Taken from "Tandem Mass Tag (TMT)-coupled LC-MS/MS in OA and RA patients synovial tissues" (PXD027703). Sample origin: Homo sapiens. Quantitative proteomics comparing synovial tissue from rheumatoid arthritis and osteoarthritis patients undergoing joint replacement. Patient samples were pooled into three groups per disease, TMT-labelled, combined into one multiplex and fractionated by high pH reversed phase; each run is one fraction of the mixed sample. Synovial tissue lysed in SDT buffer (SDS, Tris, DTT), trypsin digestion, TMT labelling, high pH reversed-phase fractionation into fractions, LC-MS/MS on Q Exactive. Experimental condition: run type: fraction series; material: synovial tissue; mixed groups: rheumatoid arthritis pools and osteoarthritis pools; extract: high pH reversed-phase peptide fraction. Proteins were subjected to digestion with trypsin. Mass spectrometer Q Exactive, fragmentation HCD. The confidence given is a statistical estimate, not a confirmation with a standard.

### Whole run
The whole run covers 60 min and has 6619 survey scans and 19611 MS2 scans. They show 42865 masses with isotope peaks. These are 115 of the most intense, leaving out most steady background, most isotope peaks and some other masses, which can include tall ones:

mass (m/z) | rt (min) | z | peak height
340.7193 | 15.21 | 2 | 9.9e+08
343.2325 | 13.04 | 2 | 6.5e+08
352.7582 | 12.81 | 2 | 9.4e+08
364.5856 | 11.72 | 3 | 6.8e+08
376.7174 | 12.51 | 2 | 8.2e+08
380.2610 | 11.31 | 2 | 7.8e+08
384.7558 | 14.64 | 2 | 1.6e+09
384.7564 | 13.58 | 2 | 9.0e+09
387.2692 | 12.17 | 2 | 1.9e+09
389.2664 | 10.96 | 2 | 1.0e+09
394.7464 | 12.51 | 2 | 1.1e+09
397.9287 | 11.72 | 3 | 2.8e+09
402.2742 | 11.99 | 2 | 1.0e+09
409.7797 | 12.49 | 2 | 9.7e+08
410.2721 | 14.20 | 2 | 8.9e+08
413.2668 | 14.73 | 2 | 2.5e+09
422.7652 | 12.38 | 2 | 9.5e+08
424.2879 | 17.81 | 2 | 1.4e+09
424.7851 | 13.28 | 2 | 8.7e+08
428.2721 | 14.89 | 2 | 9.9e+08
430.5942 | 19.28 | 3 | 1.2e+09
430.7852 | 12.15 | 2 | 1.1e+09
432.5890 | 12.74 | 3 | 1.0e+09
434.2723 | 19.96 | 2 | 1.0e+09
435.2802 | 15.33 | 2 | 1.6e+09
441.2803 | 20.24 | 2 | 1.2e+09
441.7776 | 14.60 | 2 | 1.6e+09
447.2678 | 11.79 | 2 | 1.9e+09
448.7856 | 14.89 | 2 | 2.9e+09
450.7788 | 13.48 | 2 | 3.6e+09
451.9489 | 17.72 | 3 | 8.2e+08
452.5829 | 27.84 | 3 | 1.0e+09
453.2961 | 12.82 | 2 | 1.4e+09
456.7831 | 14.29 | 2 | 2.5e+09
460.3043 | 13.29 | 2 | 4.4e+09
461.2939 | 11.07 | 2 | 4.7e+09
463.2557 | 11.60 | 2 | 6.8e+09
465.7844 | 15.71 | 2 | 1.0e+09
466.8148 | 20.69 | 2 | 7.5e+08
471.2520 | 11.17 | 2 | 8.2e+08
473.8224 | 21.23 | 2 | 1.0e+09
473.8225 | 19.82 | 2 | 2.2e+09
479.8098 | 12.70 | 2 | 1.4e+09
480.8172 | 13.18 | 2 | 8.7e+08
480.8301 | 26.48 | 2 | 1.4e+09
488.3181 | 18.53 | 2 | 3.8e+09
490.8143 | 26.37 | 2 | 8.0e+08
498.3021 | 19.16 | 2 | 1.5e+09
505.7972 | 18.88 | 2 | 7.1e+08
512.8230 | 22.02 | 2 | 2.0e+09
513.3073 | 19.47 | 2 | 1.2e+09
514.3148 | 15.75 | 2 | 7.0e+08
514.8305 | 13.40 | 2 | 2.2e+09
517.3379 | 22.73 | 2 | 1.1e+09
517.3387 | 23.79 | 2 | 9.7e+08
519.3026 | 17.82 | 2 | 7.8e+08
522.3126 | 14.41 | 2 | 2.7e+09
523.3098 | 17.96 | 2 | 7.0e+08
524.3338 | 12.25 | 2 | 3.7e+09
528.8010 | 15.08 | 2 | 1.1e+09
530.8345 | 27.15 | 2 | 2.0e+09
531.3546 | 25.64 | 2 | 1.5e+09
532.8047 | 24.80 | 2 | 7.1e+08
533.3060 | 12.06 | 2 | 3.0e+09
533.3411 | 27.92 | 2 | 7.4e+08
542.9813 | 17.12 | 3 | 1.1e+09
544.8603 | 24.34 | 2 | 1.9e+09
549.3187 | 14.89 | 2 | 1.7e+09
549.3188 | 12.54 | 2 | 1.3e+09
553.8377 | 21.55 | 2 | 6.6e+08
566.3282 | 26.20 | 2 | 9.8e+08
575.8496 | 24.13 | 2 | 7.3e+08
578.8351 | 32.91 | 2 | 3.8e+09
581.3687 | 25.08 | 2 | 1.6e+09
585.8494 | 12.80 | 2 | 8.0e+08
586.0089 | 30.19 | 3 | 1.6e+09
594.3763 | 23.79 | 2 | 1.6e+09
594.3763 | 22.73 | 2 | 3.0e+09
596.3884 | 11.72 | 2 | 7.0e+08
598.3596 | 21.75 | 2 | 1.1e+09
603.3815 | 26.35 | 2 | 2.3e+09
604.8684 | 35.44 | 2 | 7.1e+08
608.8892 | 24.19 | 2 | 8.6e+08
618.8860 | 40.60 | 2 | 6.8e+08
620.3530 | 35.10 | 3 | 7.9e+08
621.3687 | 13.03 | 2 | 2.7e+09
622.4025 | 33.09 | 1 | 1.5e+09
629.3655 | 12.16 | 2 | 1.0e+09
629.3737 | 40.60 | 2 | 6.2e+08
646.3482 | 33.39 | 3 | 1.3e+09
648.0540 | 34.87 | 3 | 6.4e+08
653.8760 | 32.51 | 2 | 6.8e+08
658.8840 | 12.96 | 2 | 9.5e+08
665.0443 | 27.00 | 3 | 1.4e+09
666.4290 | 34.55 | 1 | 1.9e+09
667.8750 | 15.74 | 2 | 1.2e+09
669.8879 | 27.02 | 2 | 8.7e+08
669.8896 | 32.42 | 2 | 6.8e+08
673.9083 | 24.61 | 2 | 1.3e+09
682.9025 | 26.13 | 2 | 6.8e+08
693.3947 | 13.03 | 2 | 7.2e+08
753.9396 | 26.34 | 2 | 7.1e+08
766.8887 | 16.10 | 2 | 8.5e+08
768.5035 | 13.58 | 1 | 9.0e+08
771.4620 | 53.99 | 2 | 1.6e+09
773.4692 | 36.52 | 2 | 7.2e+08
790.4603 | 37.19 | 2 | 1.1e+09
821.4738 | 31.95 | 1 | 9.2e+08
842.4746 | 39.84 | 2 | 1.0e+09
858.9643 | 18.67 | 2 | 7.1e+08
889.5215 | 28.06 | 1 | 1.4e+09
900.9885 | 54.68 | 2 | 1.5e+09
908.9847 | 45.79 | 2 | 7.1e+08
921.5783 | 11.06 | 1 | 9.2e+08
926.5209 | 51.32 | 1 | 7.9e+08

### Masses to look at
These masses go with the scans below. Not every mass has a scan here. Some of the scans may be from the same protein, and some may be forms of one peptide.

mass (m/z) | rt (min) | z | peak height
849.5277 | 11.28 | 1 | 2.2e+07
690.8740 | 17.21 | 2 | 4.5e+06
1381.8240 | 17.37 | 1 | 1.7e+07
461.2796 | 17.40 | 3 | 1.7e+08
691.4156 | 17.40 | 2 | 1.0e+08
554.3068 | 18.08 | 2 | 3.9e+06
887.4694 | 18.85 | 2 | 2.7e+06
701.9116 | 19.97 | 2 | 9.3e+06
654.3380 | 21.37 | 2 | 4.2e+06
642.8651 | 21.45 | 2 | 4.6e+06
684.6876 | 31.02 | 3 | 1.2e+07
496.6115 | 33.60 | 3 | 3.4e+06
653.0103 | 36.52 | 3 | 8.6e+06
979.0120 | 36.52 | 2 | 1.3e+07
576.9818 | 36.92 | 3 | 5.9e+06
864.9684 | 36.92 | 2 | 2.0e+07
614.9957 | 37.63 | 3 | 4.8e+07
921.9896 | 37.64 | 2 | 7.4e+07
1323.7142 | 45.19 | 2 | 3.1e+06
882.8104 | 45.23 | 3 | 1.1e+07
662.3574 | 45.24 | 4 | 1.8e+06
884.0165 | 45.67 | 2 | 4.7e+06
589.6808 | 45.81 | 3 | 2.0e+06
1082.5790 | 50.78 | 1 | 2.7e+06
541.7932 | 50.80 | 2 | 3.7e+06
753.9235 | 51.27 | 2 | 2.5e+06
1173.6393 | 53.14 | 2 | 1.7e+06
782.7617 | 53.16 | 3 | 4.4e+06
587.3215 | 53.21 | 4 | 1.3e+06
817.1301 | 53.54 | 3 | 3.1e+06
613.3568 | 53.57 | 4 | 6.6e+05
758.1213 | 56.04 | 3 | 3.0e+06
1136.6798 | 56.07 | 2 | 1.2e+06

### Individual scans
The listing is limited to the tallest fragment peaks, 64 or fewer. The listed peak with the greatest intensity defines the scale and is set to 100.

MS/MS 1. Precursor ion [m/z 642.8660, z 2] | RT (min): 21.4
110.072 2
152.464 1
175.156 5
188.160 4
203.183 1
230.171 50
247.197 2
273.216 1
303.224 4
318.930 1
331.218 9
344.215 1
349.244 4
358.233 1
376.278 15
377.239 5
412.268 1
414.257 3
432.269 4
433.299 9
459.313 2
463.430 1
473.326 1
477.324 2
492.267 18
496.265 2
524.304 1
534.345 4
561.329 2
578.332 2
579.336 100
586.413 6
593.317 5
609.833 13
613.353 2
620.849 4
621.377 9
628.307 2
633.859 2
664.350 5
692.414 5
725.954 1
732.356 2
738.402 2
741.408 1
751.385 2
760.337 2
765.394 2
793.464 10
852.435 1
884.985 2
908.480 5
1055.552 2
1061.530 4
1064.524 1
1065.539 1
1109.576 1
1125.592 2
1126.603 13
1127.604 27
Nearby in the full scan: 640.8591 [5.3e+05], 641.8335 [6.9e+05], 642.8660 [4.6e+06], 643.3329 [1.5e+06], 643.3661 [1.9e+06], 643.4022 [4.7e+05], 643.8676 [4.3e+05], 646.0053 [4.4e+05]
Fragment ions:
230.17  tag ion
349.24  a1+
376.28  y1+
377.24  b1+
433.30  y2+
492.27  b2+
534.35  y3+
593.32  b3+
621.38  y4+
633.86  precursor-H2O++
664.35  b4+
692.41  y5+
751.39  b5+
793.46  y6+
852.44  b6+
908.48  y7+
Possible peptides: {"[TMT6plex]-FDTASTGK[TMT6plex]": "almost certain, 99%"}
Source protein: Fibrinogen alpha chain (FGA, P02671)

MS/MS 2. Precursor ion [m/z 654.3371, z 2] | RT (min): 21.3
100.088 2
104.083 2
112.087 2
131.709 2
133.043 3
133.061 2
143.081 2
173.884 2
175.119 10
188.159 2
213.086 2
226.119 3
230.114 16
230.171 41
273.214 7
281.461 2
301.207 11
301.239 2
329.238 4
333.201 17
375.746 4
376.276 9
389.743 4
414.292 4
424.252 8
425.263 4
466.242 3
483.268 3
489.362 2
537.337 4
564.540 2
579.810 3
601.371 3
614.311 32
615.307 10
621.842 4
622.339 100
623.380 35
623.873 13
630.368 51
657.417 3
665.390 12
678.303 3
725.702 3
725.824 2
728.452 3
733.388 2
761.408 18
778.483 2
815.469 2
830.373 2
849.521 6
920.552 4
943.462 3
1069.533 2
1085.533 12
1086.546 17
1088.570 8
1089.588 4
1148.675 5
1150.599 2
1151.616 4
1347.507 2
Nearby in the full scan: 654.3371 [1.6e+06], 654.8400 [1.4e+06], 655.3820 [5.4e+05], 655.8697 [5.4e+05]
Fragment ions:
112.09  immonium R-NH3
175.12  y1+
230.17  tag ion
273.21  a1+
301.21  b1+
414.29  b2+
483.27  y4-CH4SO+
614.31  y5-CH4SO+
622.34  precursor-CH4SO++
630.37  b4+
678.30  y5+
761.41  b5+
943.46  y8-CH4SO+
Possible peptides: {"[TMT6plex]-ALTDMPQM[Oxidation]R": "highly likely, 95%"}
Source protein: Fibrinogen alpha chain (FGA, P02671)

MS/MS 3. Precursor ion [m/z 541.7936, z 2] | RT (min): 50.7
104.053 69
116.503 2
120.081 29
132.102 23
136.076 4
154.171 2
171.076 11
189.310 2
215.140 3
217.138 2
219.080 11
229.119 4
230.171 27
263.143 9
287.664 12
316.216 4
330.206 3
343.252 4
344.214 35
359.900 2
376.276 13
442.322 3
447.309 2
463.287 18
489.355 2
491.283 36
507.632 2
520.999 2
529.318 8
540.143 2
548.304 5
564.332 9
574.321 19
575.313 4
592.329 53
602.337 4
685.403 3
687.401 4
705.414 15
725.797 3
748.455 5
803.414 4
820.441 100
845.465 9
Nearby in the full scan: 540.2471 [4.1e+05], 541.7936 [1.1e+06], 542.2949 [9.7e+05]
Fragment ions:
104.05  immonium M
120.08  immonium F
132.10  y1+
215.14  TL internal
229.12  LD internal
230.17  tag ion
263.14  y2+
316.22  a1+
344.21  b1+
463.29  a2+
491.28  b2+
564.33  a3+
574.32  b3-H2O+
592.33  b3+
687.40  b4-H2O+
705.41  b4+
803.41  b5-NH3+
820.44  b5+
Possible peptides: {"[TMT6plex]-NFTLDMI": "almost certain, 99%"}
Source protein: RNA-binding protein RO60 (RO60, P10155)

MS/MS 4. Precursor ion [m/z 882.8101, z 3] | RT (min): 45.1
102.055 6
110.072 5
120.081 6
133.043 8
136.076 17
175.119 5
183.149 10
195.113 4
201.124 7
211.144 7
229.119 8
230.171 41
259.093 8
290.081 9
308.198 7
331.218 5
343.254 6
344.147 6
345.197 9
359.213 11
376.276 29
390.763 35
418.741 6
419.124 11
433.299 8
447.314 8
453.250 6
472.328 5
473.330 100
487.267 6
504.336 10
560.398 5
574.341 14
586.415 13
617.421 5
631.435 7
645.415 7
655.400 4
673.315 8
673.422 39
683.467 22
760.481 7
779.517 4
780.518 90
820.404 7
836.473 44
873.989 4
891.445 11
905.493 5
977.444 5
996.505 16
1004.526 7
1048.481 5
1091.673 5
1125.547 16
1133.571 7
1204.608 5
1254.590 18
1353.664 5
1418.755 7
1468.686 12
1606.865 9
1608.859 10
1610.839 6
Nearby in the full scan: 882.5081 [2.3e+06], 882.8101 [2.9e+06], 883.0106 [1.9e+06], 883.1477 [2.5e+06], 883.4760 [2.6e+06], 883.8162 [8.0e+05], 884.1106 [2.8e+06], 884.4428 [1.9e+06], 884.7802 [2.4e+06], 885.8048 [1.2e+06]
Fragment ions:
102.06  immonium E
133.04  immonium C(cam)
136.08  immonium Y
183.15  PL-CO internal
195.11  PP internal
201.12  EV-CO internal
211.14  PL internal
229.12  EV internal
230.17  tag ion
259.09  EE internal
290.08  C[Carbamidomethyl]E internal
308.20  PPL internal
343.25  b1+
344.15  EVD internal
376.28  y1+
390.76  y5++
419.12  C[Carbamidomethyl]EE internal
473.33  y2+
574.34  b4+
586.42  y3+
655.40  b5-H2O+
683.47  y4+
780.52  y5+
836.47  b6+
996.51  b7+
1125.55  b8+
1254.59  b9+
1353.66  b10+
1468.69  b11+
Possible peptides: {"[TMT6plex]-LSGSVYC[Carbamidomethyl]EEVDIDAVPPLPK[TMT6plex]": "almost certain, 99%"}
Source protein: Mimecan (OGN, P20774)

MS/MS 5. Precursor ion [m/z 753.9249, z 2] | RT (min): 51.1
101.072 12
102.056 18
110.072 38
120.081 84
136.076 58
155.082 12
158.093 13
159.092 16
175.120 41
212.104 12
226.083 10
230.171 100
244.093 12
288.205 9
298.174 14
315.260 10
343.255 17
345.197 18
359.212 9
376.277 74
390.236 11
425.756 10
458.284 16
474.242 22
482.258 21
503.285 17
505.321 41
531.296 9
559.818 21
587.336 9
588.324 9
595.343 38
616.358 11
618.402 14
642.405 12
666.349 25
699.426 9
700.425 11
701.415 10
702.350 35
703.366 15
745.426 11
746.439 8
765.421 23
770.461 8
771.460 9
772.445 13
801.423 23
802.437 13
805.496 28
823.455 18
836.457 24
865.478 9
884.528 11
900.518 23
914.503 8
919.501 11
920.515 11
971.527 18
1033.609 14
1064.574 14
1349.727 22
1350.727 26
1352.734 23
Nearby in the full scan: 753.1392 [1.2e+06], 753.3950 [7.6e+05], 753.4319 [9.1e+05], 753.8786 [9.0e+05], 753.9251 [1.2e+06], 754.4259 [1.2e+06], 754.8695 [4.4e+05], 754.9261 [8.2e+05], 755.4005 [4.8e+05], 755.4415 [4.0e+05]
Fragment ions:
102.06  immonium E
120.08  immonium F
158.09  y1-NH3+
175.12  y1+
230.17  tag ion
359.21  b1+
474.24  b2+
702.35  b4+
801.42  b5+
805.50  y7+
914.50  b6+
920.52  y8+
971.53  b7+
1033.61  y9+
Possible peptides: {"[TMT6plex]-EDLDVLGLTFR": "about even, 50%", "[TMT6plex]-EDIDVIGLTFR": "about even, 50%"}
Source protein: Beta-arrestin-1 (ARRB1, P49407) (or a close relative)

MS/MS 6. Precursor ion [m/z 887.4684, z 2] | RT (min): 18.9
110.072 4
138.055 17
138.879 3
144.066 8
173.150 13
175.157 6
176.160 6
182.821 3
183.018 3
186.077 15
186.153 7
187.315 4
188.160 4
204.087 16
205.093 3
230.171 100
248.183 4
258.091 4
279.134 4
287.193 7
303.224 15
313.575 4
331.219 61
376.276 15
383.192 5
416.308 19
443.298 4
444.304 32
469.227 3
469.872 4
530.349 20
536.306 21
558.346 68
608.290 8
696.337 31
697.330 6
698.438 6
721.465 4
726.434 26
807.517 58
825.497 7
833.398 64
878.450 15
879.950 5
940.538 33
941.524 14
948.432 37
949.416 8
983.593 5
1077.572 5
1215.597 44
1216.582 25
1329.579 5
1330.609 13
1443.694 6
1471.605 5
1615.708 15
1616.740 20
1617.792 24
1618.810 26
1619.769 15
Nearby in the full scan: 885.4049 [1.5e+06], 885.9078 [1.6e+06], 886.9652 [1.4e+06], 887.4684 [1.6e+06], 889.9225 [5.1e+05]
Fragment ions:
110.07  immonium H
230.17  tag ion
303.22  a1+
331.22  b1+
376.28  y1+
383.19  PAVD internal
416.31  a2+
444.30  b2+
530.35  a3+
536.31  y2+
558.35  b3+
608.29  y8++
696.34  y3+
698.44  a5+
726.43  b5+
825.50  b6+
833.40  y4+
878.45  precursor-NH3++
940.54  b7+
948.43  y5+
1215.60  y8+
Possible peptides: {"[TMT6plex]-TINPAVDHC[Carbamidomethyl]C[Carbamidomethyl]K[TMT6plex] at M+1": "almost certain, 99%"}
Source protein: Afamin (AFM, P43652)

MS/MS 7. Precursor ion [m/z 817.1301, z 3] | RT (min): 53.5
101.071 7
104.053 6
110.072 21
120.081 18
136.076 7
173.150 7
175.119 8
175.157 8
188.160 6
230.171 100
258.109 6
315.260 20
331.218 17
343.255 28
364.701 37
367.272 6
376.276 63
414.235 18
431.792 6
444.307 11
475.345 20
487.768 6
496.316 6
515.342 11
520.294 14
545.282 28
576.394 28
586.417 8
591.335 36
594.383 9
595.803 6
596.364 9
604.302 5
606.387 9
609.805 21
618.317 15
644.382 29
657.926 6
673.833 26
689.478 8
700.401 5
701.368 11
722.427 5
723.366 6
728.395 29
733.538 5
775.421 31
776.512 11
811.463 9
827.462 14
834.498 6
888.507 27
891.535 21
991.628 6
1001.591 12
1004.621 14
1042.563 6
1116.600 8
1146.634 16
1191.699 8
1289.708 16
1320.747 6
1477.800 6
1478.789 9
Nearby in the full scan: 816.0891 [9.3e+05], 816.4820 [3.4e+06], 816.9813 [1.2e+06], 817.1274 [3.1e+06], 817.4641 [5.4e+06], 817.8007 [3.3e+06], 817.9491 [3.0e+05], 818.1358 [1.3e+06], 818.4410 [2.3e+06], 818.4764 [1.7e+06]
Fragment ions:
101.07  immonium Q
104.05  immonium M
230.17  tag ion
331.22  b1+
367.27  y2++
376.28  y1+
431.79  y3++
444.31  b2+
496.32  y4++
515.34  b3+
644.38  b4+
733.54  y2+
775.42  b5+
811.46  precursor-NH3+++
888.51  b6+
991.63  y4+
1001.59  b7+
1191.70  y6+
1320.75  y7+
Possible peptides: {"[TMT6plex]-TLAEMLLQEAEEEK[TMT6plex]K[TMT6plex]": "highly likely, 90%"}
Source protein: Olfactomedin-like protein 1 (OLFML1, Q6UWY5)

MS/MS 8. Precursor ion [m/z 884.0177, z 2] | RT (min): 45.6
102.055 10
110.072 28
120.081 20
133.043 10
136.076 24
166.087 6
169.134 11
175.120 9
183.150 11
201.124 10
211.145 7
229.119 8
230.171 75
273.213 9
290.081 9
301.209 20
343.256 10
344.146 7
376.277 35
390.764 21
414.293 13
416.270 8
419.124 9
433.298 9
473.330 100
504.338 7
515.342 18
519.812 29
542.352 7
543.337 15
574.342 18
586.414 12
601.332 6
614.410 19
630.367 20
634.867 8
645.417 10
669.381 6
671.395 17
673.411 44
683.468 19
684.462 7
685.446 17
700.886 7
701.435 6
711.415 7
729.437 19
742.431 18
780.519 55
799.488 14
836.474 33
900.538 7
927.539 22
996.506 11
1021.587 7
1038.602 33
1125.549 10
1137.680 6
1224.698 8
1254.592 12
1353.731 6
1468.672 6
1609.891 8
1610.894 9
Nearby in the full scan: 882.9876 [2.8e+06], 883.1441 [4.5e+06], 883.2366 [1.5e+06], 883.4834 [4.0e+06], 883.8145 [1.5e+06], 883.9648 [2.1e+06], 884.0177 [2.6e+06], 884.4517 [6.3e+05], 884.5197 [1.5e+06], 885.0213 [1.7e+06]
Fragment ions:
102.06  immonium E
175.12  y1+
230.17  tag ion
273.21  a1+
301.21  b1+
414.29  b2+
515.34  a3+
543.34  b3+
601.33  y5+
630.37  b4+
729.44  b5+
1038.60  y9+
1224.70  y11+
1353.73  y12+
Possible peptides: {"[TMT6plex]-ALESVPLNLPESLR": "almost certain, 99%"}
Source protein: Mimecan (OGN, P20774)

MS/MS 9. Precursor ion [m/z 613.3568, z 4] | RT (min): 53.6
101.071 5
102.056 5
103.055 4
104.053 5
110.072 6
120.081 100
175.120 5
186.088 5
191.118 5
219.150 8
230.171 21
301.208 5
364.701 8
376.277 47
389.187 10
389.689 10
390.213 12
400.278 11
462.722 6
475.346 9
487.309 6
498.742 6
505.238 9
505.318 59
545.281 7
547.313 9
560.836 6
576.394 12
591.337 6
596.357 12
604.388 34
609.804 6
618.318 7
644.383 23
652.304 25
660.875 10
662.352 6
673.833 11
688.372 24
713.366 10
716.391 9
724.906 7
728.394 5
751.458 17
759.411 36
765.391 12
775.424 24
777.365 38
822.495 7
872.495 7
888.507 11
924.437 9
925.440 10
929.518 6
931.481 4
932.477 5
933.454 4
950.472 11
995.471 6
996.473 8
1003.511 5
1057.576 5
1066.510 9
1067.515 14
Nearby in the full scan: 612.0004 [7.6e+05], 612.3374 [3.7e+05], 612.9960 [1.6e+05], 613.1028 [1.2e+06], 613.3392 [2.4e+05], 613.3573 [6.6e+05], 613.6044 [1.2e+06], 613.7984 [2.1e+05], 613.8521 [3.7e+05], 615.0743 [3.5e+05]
Fragment ions:
101.07  immonium Q
102.06  immonium E
104.05  immonium M
230.17  tag ion
376.28  y1+
487.31  y4-H2O++
560.84  y5++
596.36  y6++
644.38  b4+
660.88  y7++
716.39  y8-NH3++
724.91  y8++
775.42  b5+
888.51  b6+
Possible peptides: {"[TMT6plex]-TLAEMLLQEAEEEK[TMT6plex]K[TMT6plex] at M+1": "highly likely, 95%", "[TMT6plex]-TLAEMLLQEAEEK[TMT6plex]EK[TMT6plex] at M+1": "less likely, 5%"}
Source protein: Olfactomedin-like protein 1 (OLFML1, Q6UWY5)

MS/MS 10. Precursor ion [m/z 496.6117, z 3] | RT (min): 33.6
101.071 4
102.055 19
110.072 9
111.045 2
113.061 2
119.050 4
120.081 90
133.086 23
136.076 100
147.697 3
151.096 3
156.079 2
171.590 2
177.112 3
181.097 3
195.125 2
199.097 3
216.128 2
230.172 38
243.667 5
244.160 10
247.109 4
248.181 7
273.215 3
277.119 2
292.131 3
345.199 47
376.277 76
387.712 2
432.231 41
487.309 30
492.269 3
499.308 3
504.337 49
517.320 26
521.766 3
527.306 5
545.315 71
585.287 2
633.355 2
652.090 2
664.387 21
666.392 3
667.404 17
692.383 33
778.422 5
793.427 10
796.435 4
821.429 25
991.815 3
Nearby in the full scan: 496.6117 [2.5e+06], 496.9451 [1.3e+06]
Fragment ions:
101.07  immonium Q
102.06  immonium E
120.08  immonium F
136.08  immonium Y
230.17  tag ion
244.16  y2-NH3++
277.12  FE internal
292.13  YQ internal
345.20  b1+
376.28  y1+
432.23  b2+
487.31  y2-NH3+
504.34  y2+
517.32  a3+
527.31  b3-H2O+
545.32  b3+
664.39  a4+
667.40  y3+
692.38  b4+
821.43  b5+
Possible peptides: {"[TMT6plex]-N[Deamidated]SLFEYQK[TMT6plex]": "almost certain, 99%"}
Source protein: Fibrinogen alpha chain (FGA, P02671)

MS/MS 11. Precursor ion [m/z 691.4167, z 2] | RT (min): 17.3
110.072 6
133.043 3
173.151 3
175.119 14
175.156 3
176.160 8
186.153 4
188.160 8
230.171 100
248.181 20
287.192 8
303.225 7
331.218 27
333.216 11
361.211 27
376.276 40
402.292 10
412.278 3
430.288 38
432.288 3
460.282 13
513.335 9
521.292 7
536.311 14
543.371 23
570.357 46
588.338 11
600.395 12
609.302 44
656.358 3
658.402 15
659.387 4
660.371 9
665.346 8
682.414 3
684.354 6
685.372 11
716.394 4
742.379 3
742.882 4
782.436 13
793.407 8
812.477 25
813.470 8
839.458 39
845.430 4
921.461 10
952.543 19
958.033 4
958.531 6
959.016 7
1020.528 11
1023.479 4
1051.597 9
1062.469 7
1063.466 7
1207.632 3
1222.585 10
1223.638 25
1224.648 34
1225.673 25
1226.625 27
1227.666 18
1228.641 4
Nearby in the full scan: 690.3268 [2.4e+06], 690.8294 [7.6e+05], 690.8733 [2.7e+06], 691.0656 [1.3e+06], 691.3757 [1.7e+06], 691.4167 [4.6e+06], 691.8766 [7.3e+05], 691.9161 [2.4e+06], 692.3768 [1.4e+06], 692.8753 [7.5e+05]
Fragment ions:
110.07  immonium H
230.17  tag ion
303.23  a1+
331.22  b1+
376.28  y1+
402.29  a2+
412.28  b2-H2O+
430.29  b2+
513.34  y2+
543.37  b3+
570.36  y3+
600.40  b4+
682.41  precursor-H2O++
782.44  y5+
812.48  b6+
839.46  y6+
952.54  y7+
Possible peptides: {"[TMT6plex]-TVIGPDGHK[TMT6plex]": "almost certain, 99%"}
Source protein: Fibrinogen alpha chain (FGA, P02671)
Apparently also in the isolation window: [TMT6plex]-MVQQEC[Carbamidomethyl]K[TMT6plex], 2+, precursor 690.88. Ions: b2+ 460.28, y2+ 536.31, b3+ 588.34, y3+ 665.35, b4+ 716.39, y4+ 793.41, y5+ 921.46

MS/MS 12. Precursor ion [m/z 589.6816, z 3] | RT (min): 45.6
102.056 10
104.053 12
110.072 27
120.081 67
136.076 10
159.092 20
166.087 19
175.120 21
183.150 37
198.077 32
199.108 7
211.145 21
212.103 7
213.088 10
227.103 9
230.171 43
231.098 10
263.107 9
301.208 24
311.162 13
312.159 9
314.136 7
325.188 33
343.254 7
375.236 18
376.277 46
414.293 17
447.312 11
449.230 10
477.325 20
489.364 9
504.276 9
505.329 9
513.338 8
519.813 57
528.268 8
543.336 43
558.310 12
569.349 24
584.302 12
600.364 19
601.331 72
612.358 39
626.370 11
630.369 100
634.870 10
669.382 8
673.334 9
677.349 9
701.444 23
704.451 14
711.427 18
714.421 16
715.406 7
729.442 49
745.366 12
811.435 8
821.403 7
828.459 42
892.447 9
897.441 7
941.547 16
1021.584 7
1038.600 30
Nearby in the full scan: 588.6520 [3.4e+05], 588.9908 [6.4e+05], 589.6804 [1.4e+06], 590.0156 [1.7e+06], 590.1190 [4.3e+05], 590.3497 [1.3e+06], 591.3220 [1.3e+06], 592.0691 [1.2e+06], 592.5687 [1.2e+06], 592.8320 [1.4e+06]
The same neutral mass as scan 8, at another charge and at about the same time. Shared peaks include scan 8's b1+, b2+, b3+, b4+, b5+, y1+, y5+ and y9+.
Fragment ions:
102.06  immonium E
175.12  y1+
183.15  PL-CO internal
199.11  PE-CO internal
211.15  PL internal
227.10  PE internal
230.17  tag ion
301.21  b1+
314.14  PES internal
325.19  PLN internal
375.24  y3+
414.29  b2+
504.28  y4+
543.34  b3+
584.30  y5-NH3+
601.33  y5+
612.36  b4-H2O+
630.37  b4+
701.44  a5+
711.43  b5-H2O+
714.42  y6+
729.44  b5+
811.44  y7-NH3+
828.46  y7+
941.55  y8+
1038.60  y9+
Possible peptides: {"[TMT6plex]-ALESVPLNLPESLR": "almost certain, 99%"}
Source protein: Mimecan (OGN, P20774)

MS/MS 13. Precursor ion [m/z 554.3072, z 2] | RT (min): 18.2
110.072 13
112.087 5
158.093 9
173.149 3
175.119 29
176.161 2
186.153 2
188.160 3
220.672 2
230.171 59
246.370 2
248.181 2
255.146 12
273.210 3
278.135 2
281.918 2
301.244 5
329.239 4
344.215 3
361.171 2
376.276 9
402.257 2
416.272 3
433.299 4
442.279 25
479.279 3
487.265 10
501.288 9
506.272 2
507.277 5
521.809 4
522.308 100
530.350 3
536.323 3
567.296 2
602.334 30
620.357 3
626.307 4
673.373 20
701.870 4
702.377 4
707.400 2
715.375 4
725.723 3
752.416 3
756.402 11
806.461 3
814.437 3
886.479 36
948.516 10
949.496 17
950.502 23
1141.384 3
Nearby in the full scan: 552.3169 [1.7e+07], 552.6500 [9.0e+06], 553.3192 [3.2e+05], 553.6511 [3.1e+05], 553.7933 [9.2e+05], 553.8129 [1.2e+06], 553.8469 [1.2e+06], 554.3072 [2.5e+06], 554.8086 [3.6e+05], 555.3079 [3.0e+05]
Fragment ions:
112.09  immonium R-NH3
158.09  y1-NH3+
175.12  y1+
230.17  tag ion
301.24  a1+
329.24  b1+
416.27  b2+
442.28  y4-CH4SO+
506.27  y4+
522.31  precursor-CH4SO++
602.33  b4+
673.37  b5+
715.38  y7-CH4SO+
Possible peptides: {"[TMT6plex]-VSADAM[Oxidation]LR": "more likely than not, 65%"}
Source protein: Troponin I, slow skeletal muscle (TNNI1, P19237), if the peptide is right

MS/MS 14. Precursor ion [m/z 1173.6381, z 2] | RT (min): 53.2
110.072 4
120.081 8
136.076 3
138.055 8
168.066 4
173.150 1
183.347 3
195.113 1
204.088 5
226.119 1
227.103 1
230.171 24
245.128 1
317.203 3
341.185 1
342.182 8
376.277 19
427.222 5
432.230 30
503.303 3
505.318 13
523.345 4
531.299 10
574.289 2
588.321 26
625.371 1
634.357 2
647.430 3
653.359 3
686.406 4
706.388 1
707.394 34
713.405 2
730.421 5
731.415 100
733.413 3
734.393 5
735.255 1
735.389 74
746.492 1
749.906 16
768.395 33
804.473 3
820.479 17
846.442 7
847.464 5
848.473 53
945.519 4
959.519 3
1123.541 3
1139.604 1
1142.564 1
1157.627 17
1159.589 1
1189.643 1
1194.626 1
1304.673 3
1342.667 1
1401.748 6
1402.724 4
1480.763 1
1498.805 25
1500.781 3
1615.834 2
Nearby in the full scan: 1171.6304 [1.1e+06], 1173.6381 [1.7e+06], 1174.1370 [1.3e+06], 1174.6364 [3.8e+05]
Fragment ions:
120.08  immonium F
195.11  PP internal
227.10  PE internal
230.17  tag ion
245.13  PF internal
317.20  b1+
342.18  PPF internal
376.28  y1+
427.22  PTLD internal
432.23  b2+
503.30  a3+
505.32  y2+
531.30  b3+
588.32  b4+
634.36  y3+
707.39  a5+
713.41  y4-H2O+
731.42  y4+
735.39  b5+
749.91  y11++
820.48  a6+
846.44  y5+
848.47  b6+
945.52  b7+
959.52  y6+
1139.60  y8-H2O+
1157.63  y8+
1189.64  b9+
1401.75  y10+
1498.81  y11+
Possible peptides: {"[TMT6plex]-SDVGFLPPFPTLDPEEK[TMT6plex]": "almost certain, 99%"}
Source protein: Afamin (AFM, P43652)

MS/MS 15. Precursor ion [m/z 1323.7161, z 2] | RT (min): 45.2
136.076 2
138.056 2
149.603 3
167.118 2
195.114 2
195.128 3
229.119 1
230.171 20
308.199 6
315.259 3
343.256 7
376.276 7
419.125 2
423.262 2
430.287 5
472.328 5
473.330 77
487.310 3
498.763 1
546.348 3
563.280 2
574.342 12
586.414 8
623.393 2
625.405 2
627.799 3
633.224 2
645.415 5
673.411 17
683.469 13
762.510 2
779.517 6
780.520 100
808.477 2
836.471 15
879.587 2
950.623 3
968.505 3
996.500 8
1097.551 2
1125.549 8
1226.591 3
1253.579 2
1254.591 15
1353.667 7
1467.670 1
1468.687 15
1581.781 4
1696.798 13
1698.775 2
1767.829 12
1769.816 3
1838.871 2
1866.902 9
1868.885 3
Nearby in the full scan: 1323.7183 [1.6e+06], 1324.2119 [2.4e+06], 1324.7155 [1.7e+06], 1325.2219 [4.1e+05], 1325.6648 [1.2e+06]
The same neutral mass as scan 4, at another charge and at about the same time. Shared peaks include that scan's b9+, b10+, b11+, y1+, y2+, y3+, y4+ and y5+.
Fragment ions:
136.08  immonium Y
167.12  PP-CO internal
195.11  PP internal
229.12  EV internal
230.17  tag ion
308.20  PPL internal
315.26  a1+
343.26  b1+
376.28  y1+
419.13  C[Carbamidomethyl]EE internal
430.29  b2+
473.33  y2+
487.31  b3+
546.35  a4+
574.34  b4+
586.41  y3+
645.42  a5+
673.41  b5+
683.47  y4+
780.52  y5+
808.48  a6+
836.47  b6+
879.59  y6+
950.62  y7+
968.51  a7+
996.50  b7+
1097.55  a8+
1125.55  b8+
1226.59  a9+
1254.59  b9+
1353.67  b10+
1468.69  b11+
1581.78  b12+
1696.80  b13+
1767.83  b14+
1866.90  b15+
Possible peptides: {"[TMT6plex]-LSGSVYC[Carbamidomethyl]EEVDIDAVPPLPK[TMT6plex]": "almost certain, 99%"}
Source protein: Mimecan (OGN, P20774)

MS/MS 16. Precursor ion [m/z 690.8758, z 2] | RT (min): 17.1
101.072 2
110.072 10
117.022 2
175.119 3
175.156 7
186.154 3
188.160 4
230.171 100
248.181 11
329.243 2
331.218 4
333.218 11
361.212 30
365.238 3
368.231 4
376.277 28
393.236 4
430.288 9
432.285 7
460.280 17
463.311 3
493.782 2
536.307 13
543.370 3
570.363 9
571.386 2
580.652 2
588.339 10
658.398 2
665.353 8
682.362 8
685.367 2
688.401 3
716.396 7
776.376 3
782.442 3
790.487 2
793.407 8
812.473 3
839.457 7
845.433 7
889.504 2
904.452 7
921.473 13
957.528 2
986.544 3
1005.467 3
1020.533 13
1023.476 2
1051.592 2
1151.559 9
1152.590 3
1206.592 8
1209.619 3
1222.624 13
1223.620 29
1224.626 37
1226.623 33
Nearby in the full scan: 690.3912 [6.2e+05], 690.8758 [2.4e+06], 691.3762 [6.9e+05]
Fragment ions:
101.07  immonium Q
230.17  tag ion
333.22  a1+
361.21  b1+
376.28  y1+
432.29  a2+
460.28  b2+
536.31  y2+
588.34  b3+
665.35  y3+
682.36  precursor-NH3++
688.40  a4+
716.40  b4+
776.38  y4-NH3+
793.41  y4+
845.43  b5+
904.45  y5-NH3+
921.47  y5+
1005.47  b6+
1020.53  y6+
Possible peptides: {"[TMT6plex]-MVQQEC[Carbamidomethyl]K[TMT6plex]": "almost certain, 99%"}
Source protein: Afamin (AFM, P43652)
Apparently also in the isolation window: [TMT6plex]-TVIGPDGHK[TMT6plex], 2+, precursor 691.42. Ions: b2+ 430.29, b3+ 543.37, y5+ 782.44, b6+ 812.47, y6+ 839.46

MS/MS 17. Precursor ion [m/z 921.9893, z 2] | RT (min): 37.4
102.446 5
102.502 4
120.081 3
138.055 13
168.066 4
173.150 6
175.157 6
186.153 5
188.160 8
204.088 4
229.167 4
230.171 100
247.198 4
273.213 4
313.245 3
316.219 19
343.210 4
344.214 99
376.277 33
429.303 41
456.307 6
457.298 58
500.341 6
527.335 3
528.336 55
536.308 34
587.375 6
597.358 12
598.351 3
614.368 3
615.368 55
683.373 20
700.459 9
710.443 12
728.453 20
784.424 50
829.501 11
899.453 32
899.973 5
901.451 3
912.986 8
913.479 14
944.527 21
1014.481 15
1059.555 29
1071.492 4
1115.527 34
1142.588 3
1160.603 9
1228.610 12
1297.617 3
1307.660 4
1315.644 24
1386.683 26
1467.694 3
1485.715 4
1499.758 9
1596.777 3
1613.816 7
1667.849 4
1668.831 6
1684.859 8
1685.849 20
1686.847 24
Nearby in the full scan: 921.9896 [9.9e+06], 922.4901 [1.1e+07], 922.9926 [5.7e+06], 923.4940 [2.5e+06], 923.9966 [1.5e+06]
Fragment ions:
120.08  immonium F
230.17  tag ion
316.22  a1+
344.21  b1+
376.28  y1+
429.30  a2+
457.30  b2+
500.34  a3+
528.34  b3+
536.31  y2+
587.38  a4+
597.36  b4-H2O+
615.37  b4+
683.37  y3+
700.46  a5+
710.44  b5-H2O+
728.45  b5+
784.42  y4+
829.50  b6+
899.45  y5+
912.99  precursor-H2O++
913.48  precursor-NH3++
944.53  b7+
1014.48  y6+
1059.56  b8+
1115.53  y7+
1142.59  b9-H2O+
1160.60  b9+
1228.61  y8+
1307.66  b10+
1315.64  y9+
1386.68  y10+
1467.69  b11+
1499.76  y11+
Possible peptides: {"[TMT6plex]-NIASITDDTFC[Carbamidomethyl]K[TMT6plex]": "almost certain, 99%"}
Source protein: Mimecan (OGN, P20774)

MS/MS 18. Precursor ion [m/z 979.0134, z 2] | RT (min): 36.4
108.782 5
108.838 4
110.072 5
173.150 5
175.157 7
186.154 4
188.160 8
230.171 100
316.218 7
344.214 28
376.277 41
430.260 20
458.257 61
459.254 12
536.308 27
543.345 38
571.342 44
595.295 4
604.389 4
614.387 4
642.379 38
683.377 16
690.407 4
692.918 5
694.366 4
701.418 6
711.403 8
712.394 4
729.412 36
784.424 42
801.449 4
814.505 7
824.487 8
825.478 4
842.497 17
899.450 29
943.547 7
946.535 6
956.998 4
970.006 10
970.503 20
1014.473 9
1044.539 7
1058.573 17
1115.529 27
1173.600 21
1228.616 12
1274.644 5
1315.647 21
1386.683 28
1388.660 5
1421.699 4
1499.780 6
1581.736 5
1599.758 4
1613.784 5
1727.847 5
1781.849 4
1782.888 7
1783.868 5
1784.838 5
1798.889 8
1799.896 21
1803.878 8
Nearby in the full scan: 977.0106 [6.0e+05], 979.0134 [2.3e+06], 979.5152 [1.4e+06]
Against scan 17, this peptide measures about 114.05 Da heavier. Shared peaks include scan 17's y4+, y5+, y6+, y7+, y8+, y9+, y10+ and y11+. Shifted by that mass: that scan's b2+ to 571.34 (b3+ here), b3+ to 642.38 (b4+ here), b4+ to 729.41 (b5+ here), b5+ to 842.50 (b6+ here), b6+ to 943.55 (b7+ here).
Fragment ions:
230.17  tag ion
316.22  a1+
344.21  b1+
376.28  y1+
430.26  a2+
458.26  b2+
536.31  y2+
543.35  a3+
571.34  b3+
614.39  a4+
642.38  b4+
683.38  y3+
701.42  a5+
711.40  b5-H2O+
729.41  b5+
784.42  y4+
814.51  a6+
824.49  b6-H2O+
825.48  b6-NH3+
842.50  b6+
899.45  y5+
943.55  b7+
970.01  precursor-H2O++
970.50  precursor-NH3++
1014.47  y6+
1058.57  b8+
1115.53  y7+
1173.60  b9+
1228.62  y8+
1274.64  b10+
1315.65  y9+
1386.68  y10+
1499.78  y11+
1581.74  b12+
Possible peptides: {"[TMT6plex]-NNIASITDDTFC[Carbamidomethyl]K[TMT6plex]": "almost certain, 99%"}
Source protein: Mimecan (OGN, P20774)

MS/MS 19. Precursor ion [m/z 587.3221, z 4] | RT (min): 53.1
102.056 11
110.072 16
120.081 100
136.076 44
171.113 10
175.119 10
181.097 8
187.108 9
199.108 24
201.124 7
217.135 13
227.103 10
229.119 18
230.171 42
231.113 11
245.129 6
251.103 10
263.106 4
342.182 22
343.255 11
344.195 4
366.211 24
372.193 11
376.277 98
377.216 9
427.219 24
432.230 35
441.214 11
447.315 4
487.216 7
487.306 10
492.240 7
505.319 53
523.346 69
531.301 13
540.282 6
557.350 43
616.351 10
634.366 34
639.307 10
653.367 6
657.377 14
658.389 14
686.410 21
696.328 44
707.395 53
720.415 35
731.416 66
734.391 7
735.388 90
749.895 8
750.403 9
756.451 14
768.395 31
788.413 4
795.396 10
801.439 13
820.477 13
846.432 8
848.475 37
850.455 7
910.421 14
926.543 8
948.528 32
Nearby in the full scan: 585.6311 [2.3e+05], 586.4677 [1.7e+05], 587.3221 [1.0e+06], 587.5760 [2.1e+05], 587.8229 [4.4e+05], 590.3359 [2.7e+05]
The same neutral mass as scan 14, at another charge and at about the same time. Recurring here: scan 14's b2+, b3+, b5+, b6+, y1+, y2+, y3+ and y4+.
Fragment ions:
102.06  immonium E
120.08  immonium F
171.11  PT-CO internal
181.10  PT-H2O internal
199.11  PT internal
201.12  LD-CO internal
217.14  PF-CO internal
227.10  PE internal
229.12  LD internal
230.17  tag ion
245.13  PF internal
342.18  PPF internal
366.21  y4++
376.28  y1+
427.22  PTLD internal
432.23  b2+
487.31  y2-H2O+
505.32  y2+
531.30  b3+
540.28  PPFPT internal
616.35  y3-H2O+
634.37  y3+
653.37  PPFPTL internal
707.40  a5+
731.42  y4+
735.39  b5+
820.48  a6+
848.48  b6+
Possible peptides: {"[TMT6plex]-SDVGFLPPFPTLDPEEK[TMT6plex]": "almost certain, 99%"}
Source protein: Afamin (AFM, P43652)

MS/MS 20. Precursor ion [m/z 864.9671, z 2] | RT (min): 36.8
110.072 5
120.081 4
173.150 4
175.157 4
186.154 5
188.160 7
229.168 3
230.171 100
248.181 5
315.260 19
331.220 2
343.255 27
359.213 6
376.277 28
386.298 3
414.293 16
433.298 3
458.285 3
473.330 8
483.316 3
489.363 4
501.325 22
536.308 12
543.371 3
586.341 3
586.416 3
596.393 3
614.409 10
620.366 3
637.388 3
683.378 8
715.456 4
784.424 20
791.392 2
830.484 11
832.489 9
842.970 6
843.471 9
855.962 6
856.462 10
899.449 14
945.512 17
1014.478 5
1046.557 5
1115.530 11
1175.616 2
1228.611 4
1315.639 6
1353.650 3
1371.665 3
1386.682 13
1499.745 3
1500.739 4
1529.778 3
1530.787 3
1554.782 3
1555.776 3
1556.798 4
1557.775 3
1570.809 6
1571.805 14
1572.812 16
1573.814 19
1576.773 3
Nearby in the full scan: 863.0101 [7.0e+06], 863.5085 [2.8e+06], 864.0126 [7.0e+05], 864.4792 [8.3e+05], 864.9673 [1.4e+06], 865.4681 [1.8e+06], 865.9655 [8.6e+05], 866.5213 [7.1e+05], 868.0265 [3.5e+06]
Compared with scan 17, the neutral mass is about 114.04 Da lighter. Shared peaks include that scan's y3+, y4+, y5+, y6+, y7+, y8+, y9+ and y10+. Moved by the same mass: that scan's b2+ to 343.26 (b1+ here), b3+ to 414.29 (b2+ here), b4+ to 501.33 (b3+ here), b5+ to 614.41 (b4+ here), b6+ to 715.46 (b5+ here).
Fragment ions:
120.08  immonium F
230.17  tag ion
315.26  a1+
343.26  b1+
376.28  y1+
386.30  a2+
414.29  b2+
473.33  a3+
483.32  b3-H2O+
501.33  b3+
536.31  y2+
586.42  a4+
596.39  b4-H2O+
614.41  b4+
683.38  y3+
715.46  b5+
784.42  y4+
830.48  b6+
855.96  precursor-H2O++
856.46  precursor-NH3++
899.45  y5+
945.51  b7+
1014.48  y6+
1046.56  b8+
1115.53  y7+
1175.62  b9-H2O+
1228.61  y8+
1315.64  y9+
1353.65  b10+
1386.68  y10+
Possible peptides: {"[TMT6plex]-IASITDDTFC[Carbamidomethyl]K[TMT6plex]": "almost certain, 99%"}
Source protein: Mimecan (OGN, P20774)

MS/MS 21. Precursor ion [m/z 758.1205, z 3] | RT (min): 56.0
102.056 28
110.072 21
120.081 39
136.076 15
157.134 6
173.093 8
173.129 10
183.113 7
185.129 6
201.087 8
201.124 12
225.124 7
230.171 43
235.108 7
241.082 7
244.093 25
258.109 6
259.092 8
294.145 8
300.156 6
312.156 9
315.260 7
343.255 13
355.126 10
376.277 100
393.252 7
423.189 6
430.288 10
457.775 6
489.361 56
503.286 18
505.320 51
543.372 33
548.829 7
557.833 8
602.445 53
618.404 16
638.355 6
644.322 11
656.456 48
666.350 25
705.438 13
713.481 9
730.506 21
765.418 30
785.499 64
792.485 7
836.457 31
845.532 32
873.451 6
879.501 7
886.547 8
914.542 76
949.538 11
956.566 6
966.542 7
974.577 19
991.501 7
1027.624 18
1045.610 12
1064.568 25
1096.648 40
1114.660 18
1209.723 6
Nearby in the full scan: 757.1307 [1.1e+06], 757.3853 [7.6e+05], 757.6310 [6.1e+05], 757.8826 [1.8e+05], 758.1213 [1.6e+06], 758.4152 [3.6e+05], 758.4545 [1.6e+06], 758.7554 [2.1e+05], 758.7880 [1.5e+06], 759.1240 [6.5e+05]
Fragment ions:
102.06  immonium E
157.13  LA-CO internal
173.09  AE-CO internal
173.13  SL-CO internal
183.11  SL-H2O internal
185.13  LA internal
201.09  AE internal
201.12  SL internal
230.17  tag ion
241.08  EE-H2O internal
244.09  N[Deamidated]Q internal
259.09  EE internal
315.26  a1+
343.26  b1+
376.28  y1+
430.29  b2+
489.36  y2+
543.37  b3+
602.45  y3+
656.46  b4+
713.48  y4-NH3+
730.51  y4+
785.50  b5+
845.53  y5+
886.55  a6+
914.54  b6+
956.57  y6-H2O+
974.58  y6+
1027.62  b7+
1045.61  y7+
1096.65  b8-H2O+
1114.66  b8+
1209.72  b9-H2O+
Possible peptides: {"[TMT6plex]-LSLLEELSLAEN[Deamidated]QLLK[TMT6plex]": "almost certain, 99%"}
Source protein: Mimecan (OGN, P20774)

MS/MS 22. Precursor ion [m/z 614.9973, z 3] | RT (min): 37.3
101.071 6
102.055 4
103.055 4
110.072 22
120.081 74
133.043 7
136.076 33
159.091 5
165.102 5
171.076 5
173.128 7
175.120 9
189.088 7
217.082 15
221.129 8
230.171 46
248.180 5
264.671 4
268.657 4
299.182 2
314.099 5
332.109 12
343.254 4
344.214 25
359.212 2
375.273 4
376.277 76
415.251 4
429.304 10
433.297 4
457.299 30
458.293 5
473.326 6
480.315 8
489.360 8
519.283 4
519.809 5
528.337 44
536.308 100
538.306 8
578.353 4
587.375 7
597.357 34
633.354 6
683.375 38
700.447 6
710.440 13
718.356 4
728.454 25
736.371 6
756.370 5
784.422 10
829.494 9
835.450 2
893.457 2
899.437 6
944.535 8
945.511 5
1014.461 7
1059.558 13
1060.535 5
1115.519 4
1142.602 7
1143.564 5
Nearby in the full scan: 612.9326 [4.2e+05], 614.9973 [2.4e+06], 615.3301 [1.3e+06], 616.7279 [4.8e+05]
The same neutral mass as scan 17, in a different charge state and at about the same time. The peaks in common include that scan's b7+, b8+, y1+, y2+, y3+, y4+, y5+ and y7+.
Fragment ions:
120.08  immonium F
133.04  immonium C(cam)
189.09  TD-CO internal
217.08  TD internal
230.17  tag ion
268.66  y2++
314.10  TDD-H2O internal
332.11  TDD internal
344.21  b1+
376.28  y1+
429.30  a2+
457.30  b2+
519.28  y2-NH3+
528.34  b3+
536.31  y2+
597.36  b4-H2O+
683.38  y3+
710.44  b5-H2O+
728.45  b5+
784.42  y4+
829.49  b6+
899.44  y5+
944.54  b7+
1059.56  b8+
1115.52  y7+
1142.60  b9-H2O+
1143.56  b9-NH3+
Possible peptides: {"[TMT6plex]-NIASITDDTFC[Carbamidomethyl]K[TMT6plex]": "almost certain, 99%"}
Source protein: Mimecan (OGN, P20774)

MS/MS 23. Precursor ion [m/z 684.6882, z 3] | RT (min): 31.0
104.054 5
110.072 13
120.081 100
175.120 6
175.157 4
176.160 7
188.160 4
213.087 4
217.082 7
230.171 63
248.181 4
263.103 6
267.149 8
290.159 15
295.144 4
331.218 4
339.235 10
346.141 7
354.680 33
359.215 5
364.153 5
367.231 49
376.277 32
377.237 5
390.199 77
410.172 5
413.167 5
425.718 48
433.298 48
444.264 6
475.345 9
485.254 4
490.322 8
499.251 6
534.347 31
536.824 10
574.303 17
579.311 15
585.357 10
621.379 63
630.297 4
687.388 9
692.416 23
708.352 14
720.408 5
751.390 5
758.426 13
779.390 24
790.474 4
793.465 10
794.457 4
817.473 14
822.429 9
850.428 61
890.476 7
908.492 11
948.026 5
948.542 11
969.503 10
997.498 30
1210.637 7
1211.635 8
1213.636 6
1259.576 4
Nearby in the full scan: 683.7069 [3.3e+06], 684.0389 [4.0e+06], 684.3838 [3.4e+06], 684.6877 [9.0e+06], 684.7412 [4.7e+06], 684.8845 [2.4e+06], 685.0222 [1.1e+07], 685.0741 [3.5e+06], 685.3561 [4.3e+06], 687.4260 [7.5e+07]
Compared with scan 1, this peptide measures about 767.33 Da heavier. Recurring here: scan 1's y1+, y2+, y3+, y4+, y5+, y6+ and y7+.
Fragment ions:
110.07  immonium H
120.08  immonium F
213.09  PD internal
217.08  DT internal
230.17  tag ion
263.10  FD internal
267.15  FF-CO internal
290.16  b3++
295.14  FF internal
339.24  a1+
346.14  FDT-H2O internal
354.68  b4++
364.15  FDT internal
367.23  b1+
376.28  y1+
390.20  b5++
410.17  FFD internal
413.17  PDEA internal
425.72  b6++
433.30  y2+
499.25  b7++
534.35  y3+
579.31  b3+
621.38  y4+
630.30  b9++
692.42  y5+
708.35  b4+
779.39  b5+
793.47  y6+
822.43  a6+
850.43  b6+
890.48  y7-H2O+
908.49  y7+
969.50  a7+
997.50  b7+
Possible peptides: {"[TMT6plex]-HPDEAAFFDTASTGK[TMT6plex]": "almost certain, 99%"}
Source protein: Fibrinogen alpha chain (FGA, P02671)
Apparently also in the isolation window: [TMT6plex]-AASDIAMTELPPTHPIR, 3+, precursor 683.71. Ions: y1+ 175.12, b4+ 574.30, b5+ 687.39, b6+ 758.43, y7+ 817.47

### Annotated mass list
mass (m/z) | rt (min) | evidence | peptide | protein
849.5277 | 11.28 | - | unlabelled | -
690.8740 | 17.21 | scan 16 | [TMT6plex]-MVQQEC[Carbamidomethyl]K[TMT6plex] | AFM
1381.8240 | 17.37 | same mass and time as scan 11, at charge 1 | [TMT6plex]-TVIGPDGHK[TMT6plex] | FGA
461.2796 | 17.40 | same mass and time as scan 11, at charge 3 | [TMT6plex]-TVIGPDGHK[TMT6plex] | FGA
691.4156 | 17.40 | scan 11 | [TMT6plex]-TVIGPDGHK[TMT6plex] | FGA
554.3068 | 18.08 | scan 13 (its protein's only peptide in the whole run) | [TMT6plex]-VSADAM[Oxidation]LR (uncertain) | TNNI1, if the peptide is right (rests on one peptide)
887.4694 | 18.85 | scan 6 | [TMT6plex]-TINPAVDHC[Carbamidomethyl]C[Carbamidomethyl]K[TMT6plex] at M+1 | AFM
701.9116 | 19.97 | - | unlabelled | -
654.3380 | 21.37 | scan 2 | [TMT6plex]-ALTDMPQM[Oxidation]R | FGA
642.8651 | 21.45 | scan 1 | [TMT6plex]-FDTASTGK[TMT6plex] | FGA
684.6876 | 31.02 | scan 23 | [TMT6plex]-HPDEAAFFDTASTGK[TMT6plex] | FGA
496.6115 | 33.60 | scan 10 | [TMT6plex]-N[Deamidated]SLFEYQK[TMT6plex] | FGA
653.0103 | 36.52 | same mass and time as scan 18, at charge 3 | [TMT6plex]-NNIASITDDTFC[Carbamidomethyl]K[TMT6plex] | OGN
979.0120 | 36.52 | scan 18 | [TMT6plex]-NNIASITDDTFC[Carbamidomethyl]K[TMT6plex] | OGN
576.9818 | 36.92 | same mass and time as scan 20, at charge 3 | [TMT6plex]-IASITDDTFC[Carbamidomethyl]K[TMT6plex] | OGN
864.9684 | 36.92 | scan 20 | [TMT6plex]-IASITDDTFC[Carbamidomethyl]K[TMT6plex] | OGN
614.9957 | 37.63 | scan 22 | [TMT6plex]-NIASITDDTFC[Carbamidomethyl]K[TMT6plex] | OGN
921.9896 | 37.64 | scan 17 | [TMT6plex]-NIASITDDTFC[Carbamidomethyl]K[TMT6plex] | OGN
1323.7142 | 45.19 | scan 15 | [TMT6plex]-LSGSVYC[Carbamidomethyl]EEVDIDAVPPLPK[TMT6plex] | OGN
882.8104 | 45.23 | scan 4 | [TMT6plex]-LSGSVYC[Carbamidomethyl]EEVDIDAVPPLPK[TMT6plex] | OGN
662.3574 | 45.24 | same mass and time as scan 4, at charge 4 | [TMT6plex]-LSGSVYC[Carbamidomethyl]EEVDIDAVPPLPK[TMT6plex] | OGN
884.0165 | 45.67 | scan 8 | [TMT6plex]-ALESVPLNLPESLR | OGN
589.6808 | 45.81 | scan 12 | [TMT6plex]-ALESVPLNLPESLR | OGN
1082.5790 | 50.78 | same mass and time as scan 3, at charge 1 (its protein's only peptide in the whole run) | [TMT6plex]-NFTLDMI | RO60 (rests on one peptide)
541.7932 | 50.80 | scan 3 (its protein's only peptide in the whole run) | [TMT6plex]-NFTLDMI | RO60 (rests on one peptide)
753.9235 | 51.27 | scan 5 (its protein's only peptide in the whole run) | [TMT6plex]-EDLDVLGLTFR (I or L uncertain) | ARRB1 (or a close relative) (rests on one peptide)
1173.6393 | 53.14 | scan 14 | [TMT6plex]-SDVGFLPPFPTLDPEEK[TMT6plex] | AFM
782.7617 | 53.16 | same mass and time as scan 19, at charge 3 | [TMT6plex]-SDVGFLPPFPTLDPEEK[TMT6plex] | AFM
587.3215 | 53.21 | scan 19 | [TMT6plex]-SDVGFLPPFPTLDPEEK[TMT6plex] | AFM
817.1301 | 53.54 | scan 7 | [TMT6plex]-TLAEMLLQEAEEEK[TMT6plex]K[TMT6plex] | OLFML1
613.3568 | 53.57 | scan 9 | [TMT6plex]-TLAEMLLQEAEEEK[TMT6plex]K[TMT6plex] at M+1 | OLFML1
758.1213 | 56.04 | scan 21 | [TMT6plex]-LSLLEELSLAEN[Deamidated]QLLK[TMT6plex] | OGN
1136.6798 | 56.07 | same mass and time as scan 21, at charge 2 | [TMT6plex]-LSLLEELSLAEN[Deamidated]QLLK[TMT6plex] | OGN

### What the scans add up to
- Scans 1, 2, 10, 11 and 23: 5 peptides of Fibrinogen alpha chain (FGA, P02671). These scans cover residues 90-97, 250-258, 468-476 and 513-527 of its 866 residues.
- Scans 4, 8, 12, 15, 17, 18, 20, 21 and 22: 6 peptides of Mimecan (OGN, P20774). These scans cover residues 100-119, 166-181, 224-237 and 244-256 of its 298 residues.
- Scans 6, 14, 16 and 19: 3 peptides of Afamin (AFM, P43652). These scans cover residues 131-147, 411-417 and 490-500 of its 599 residues.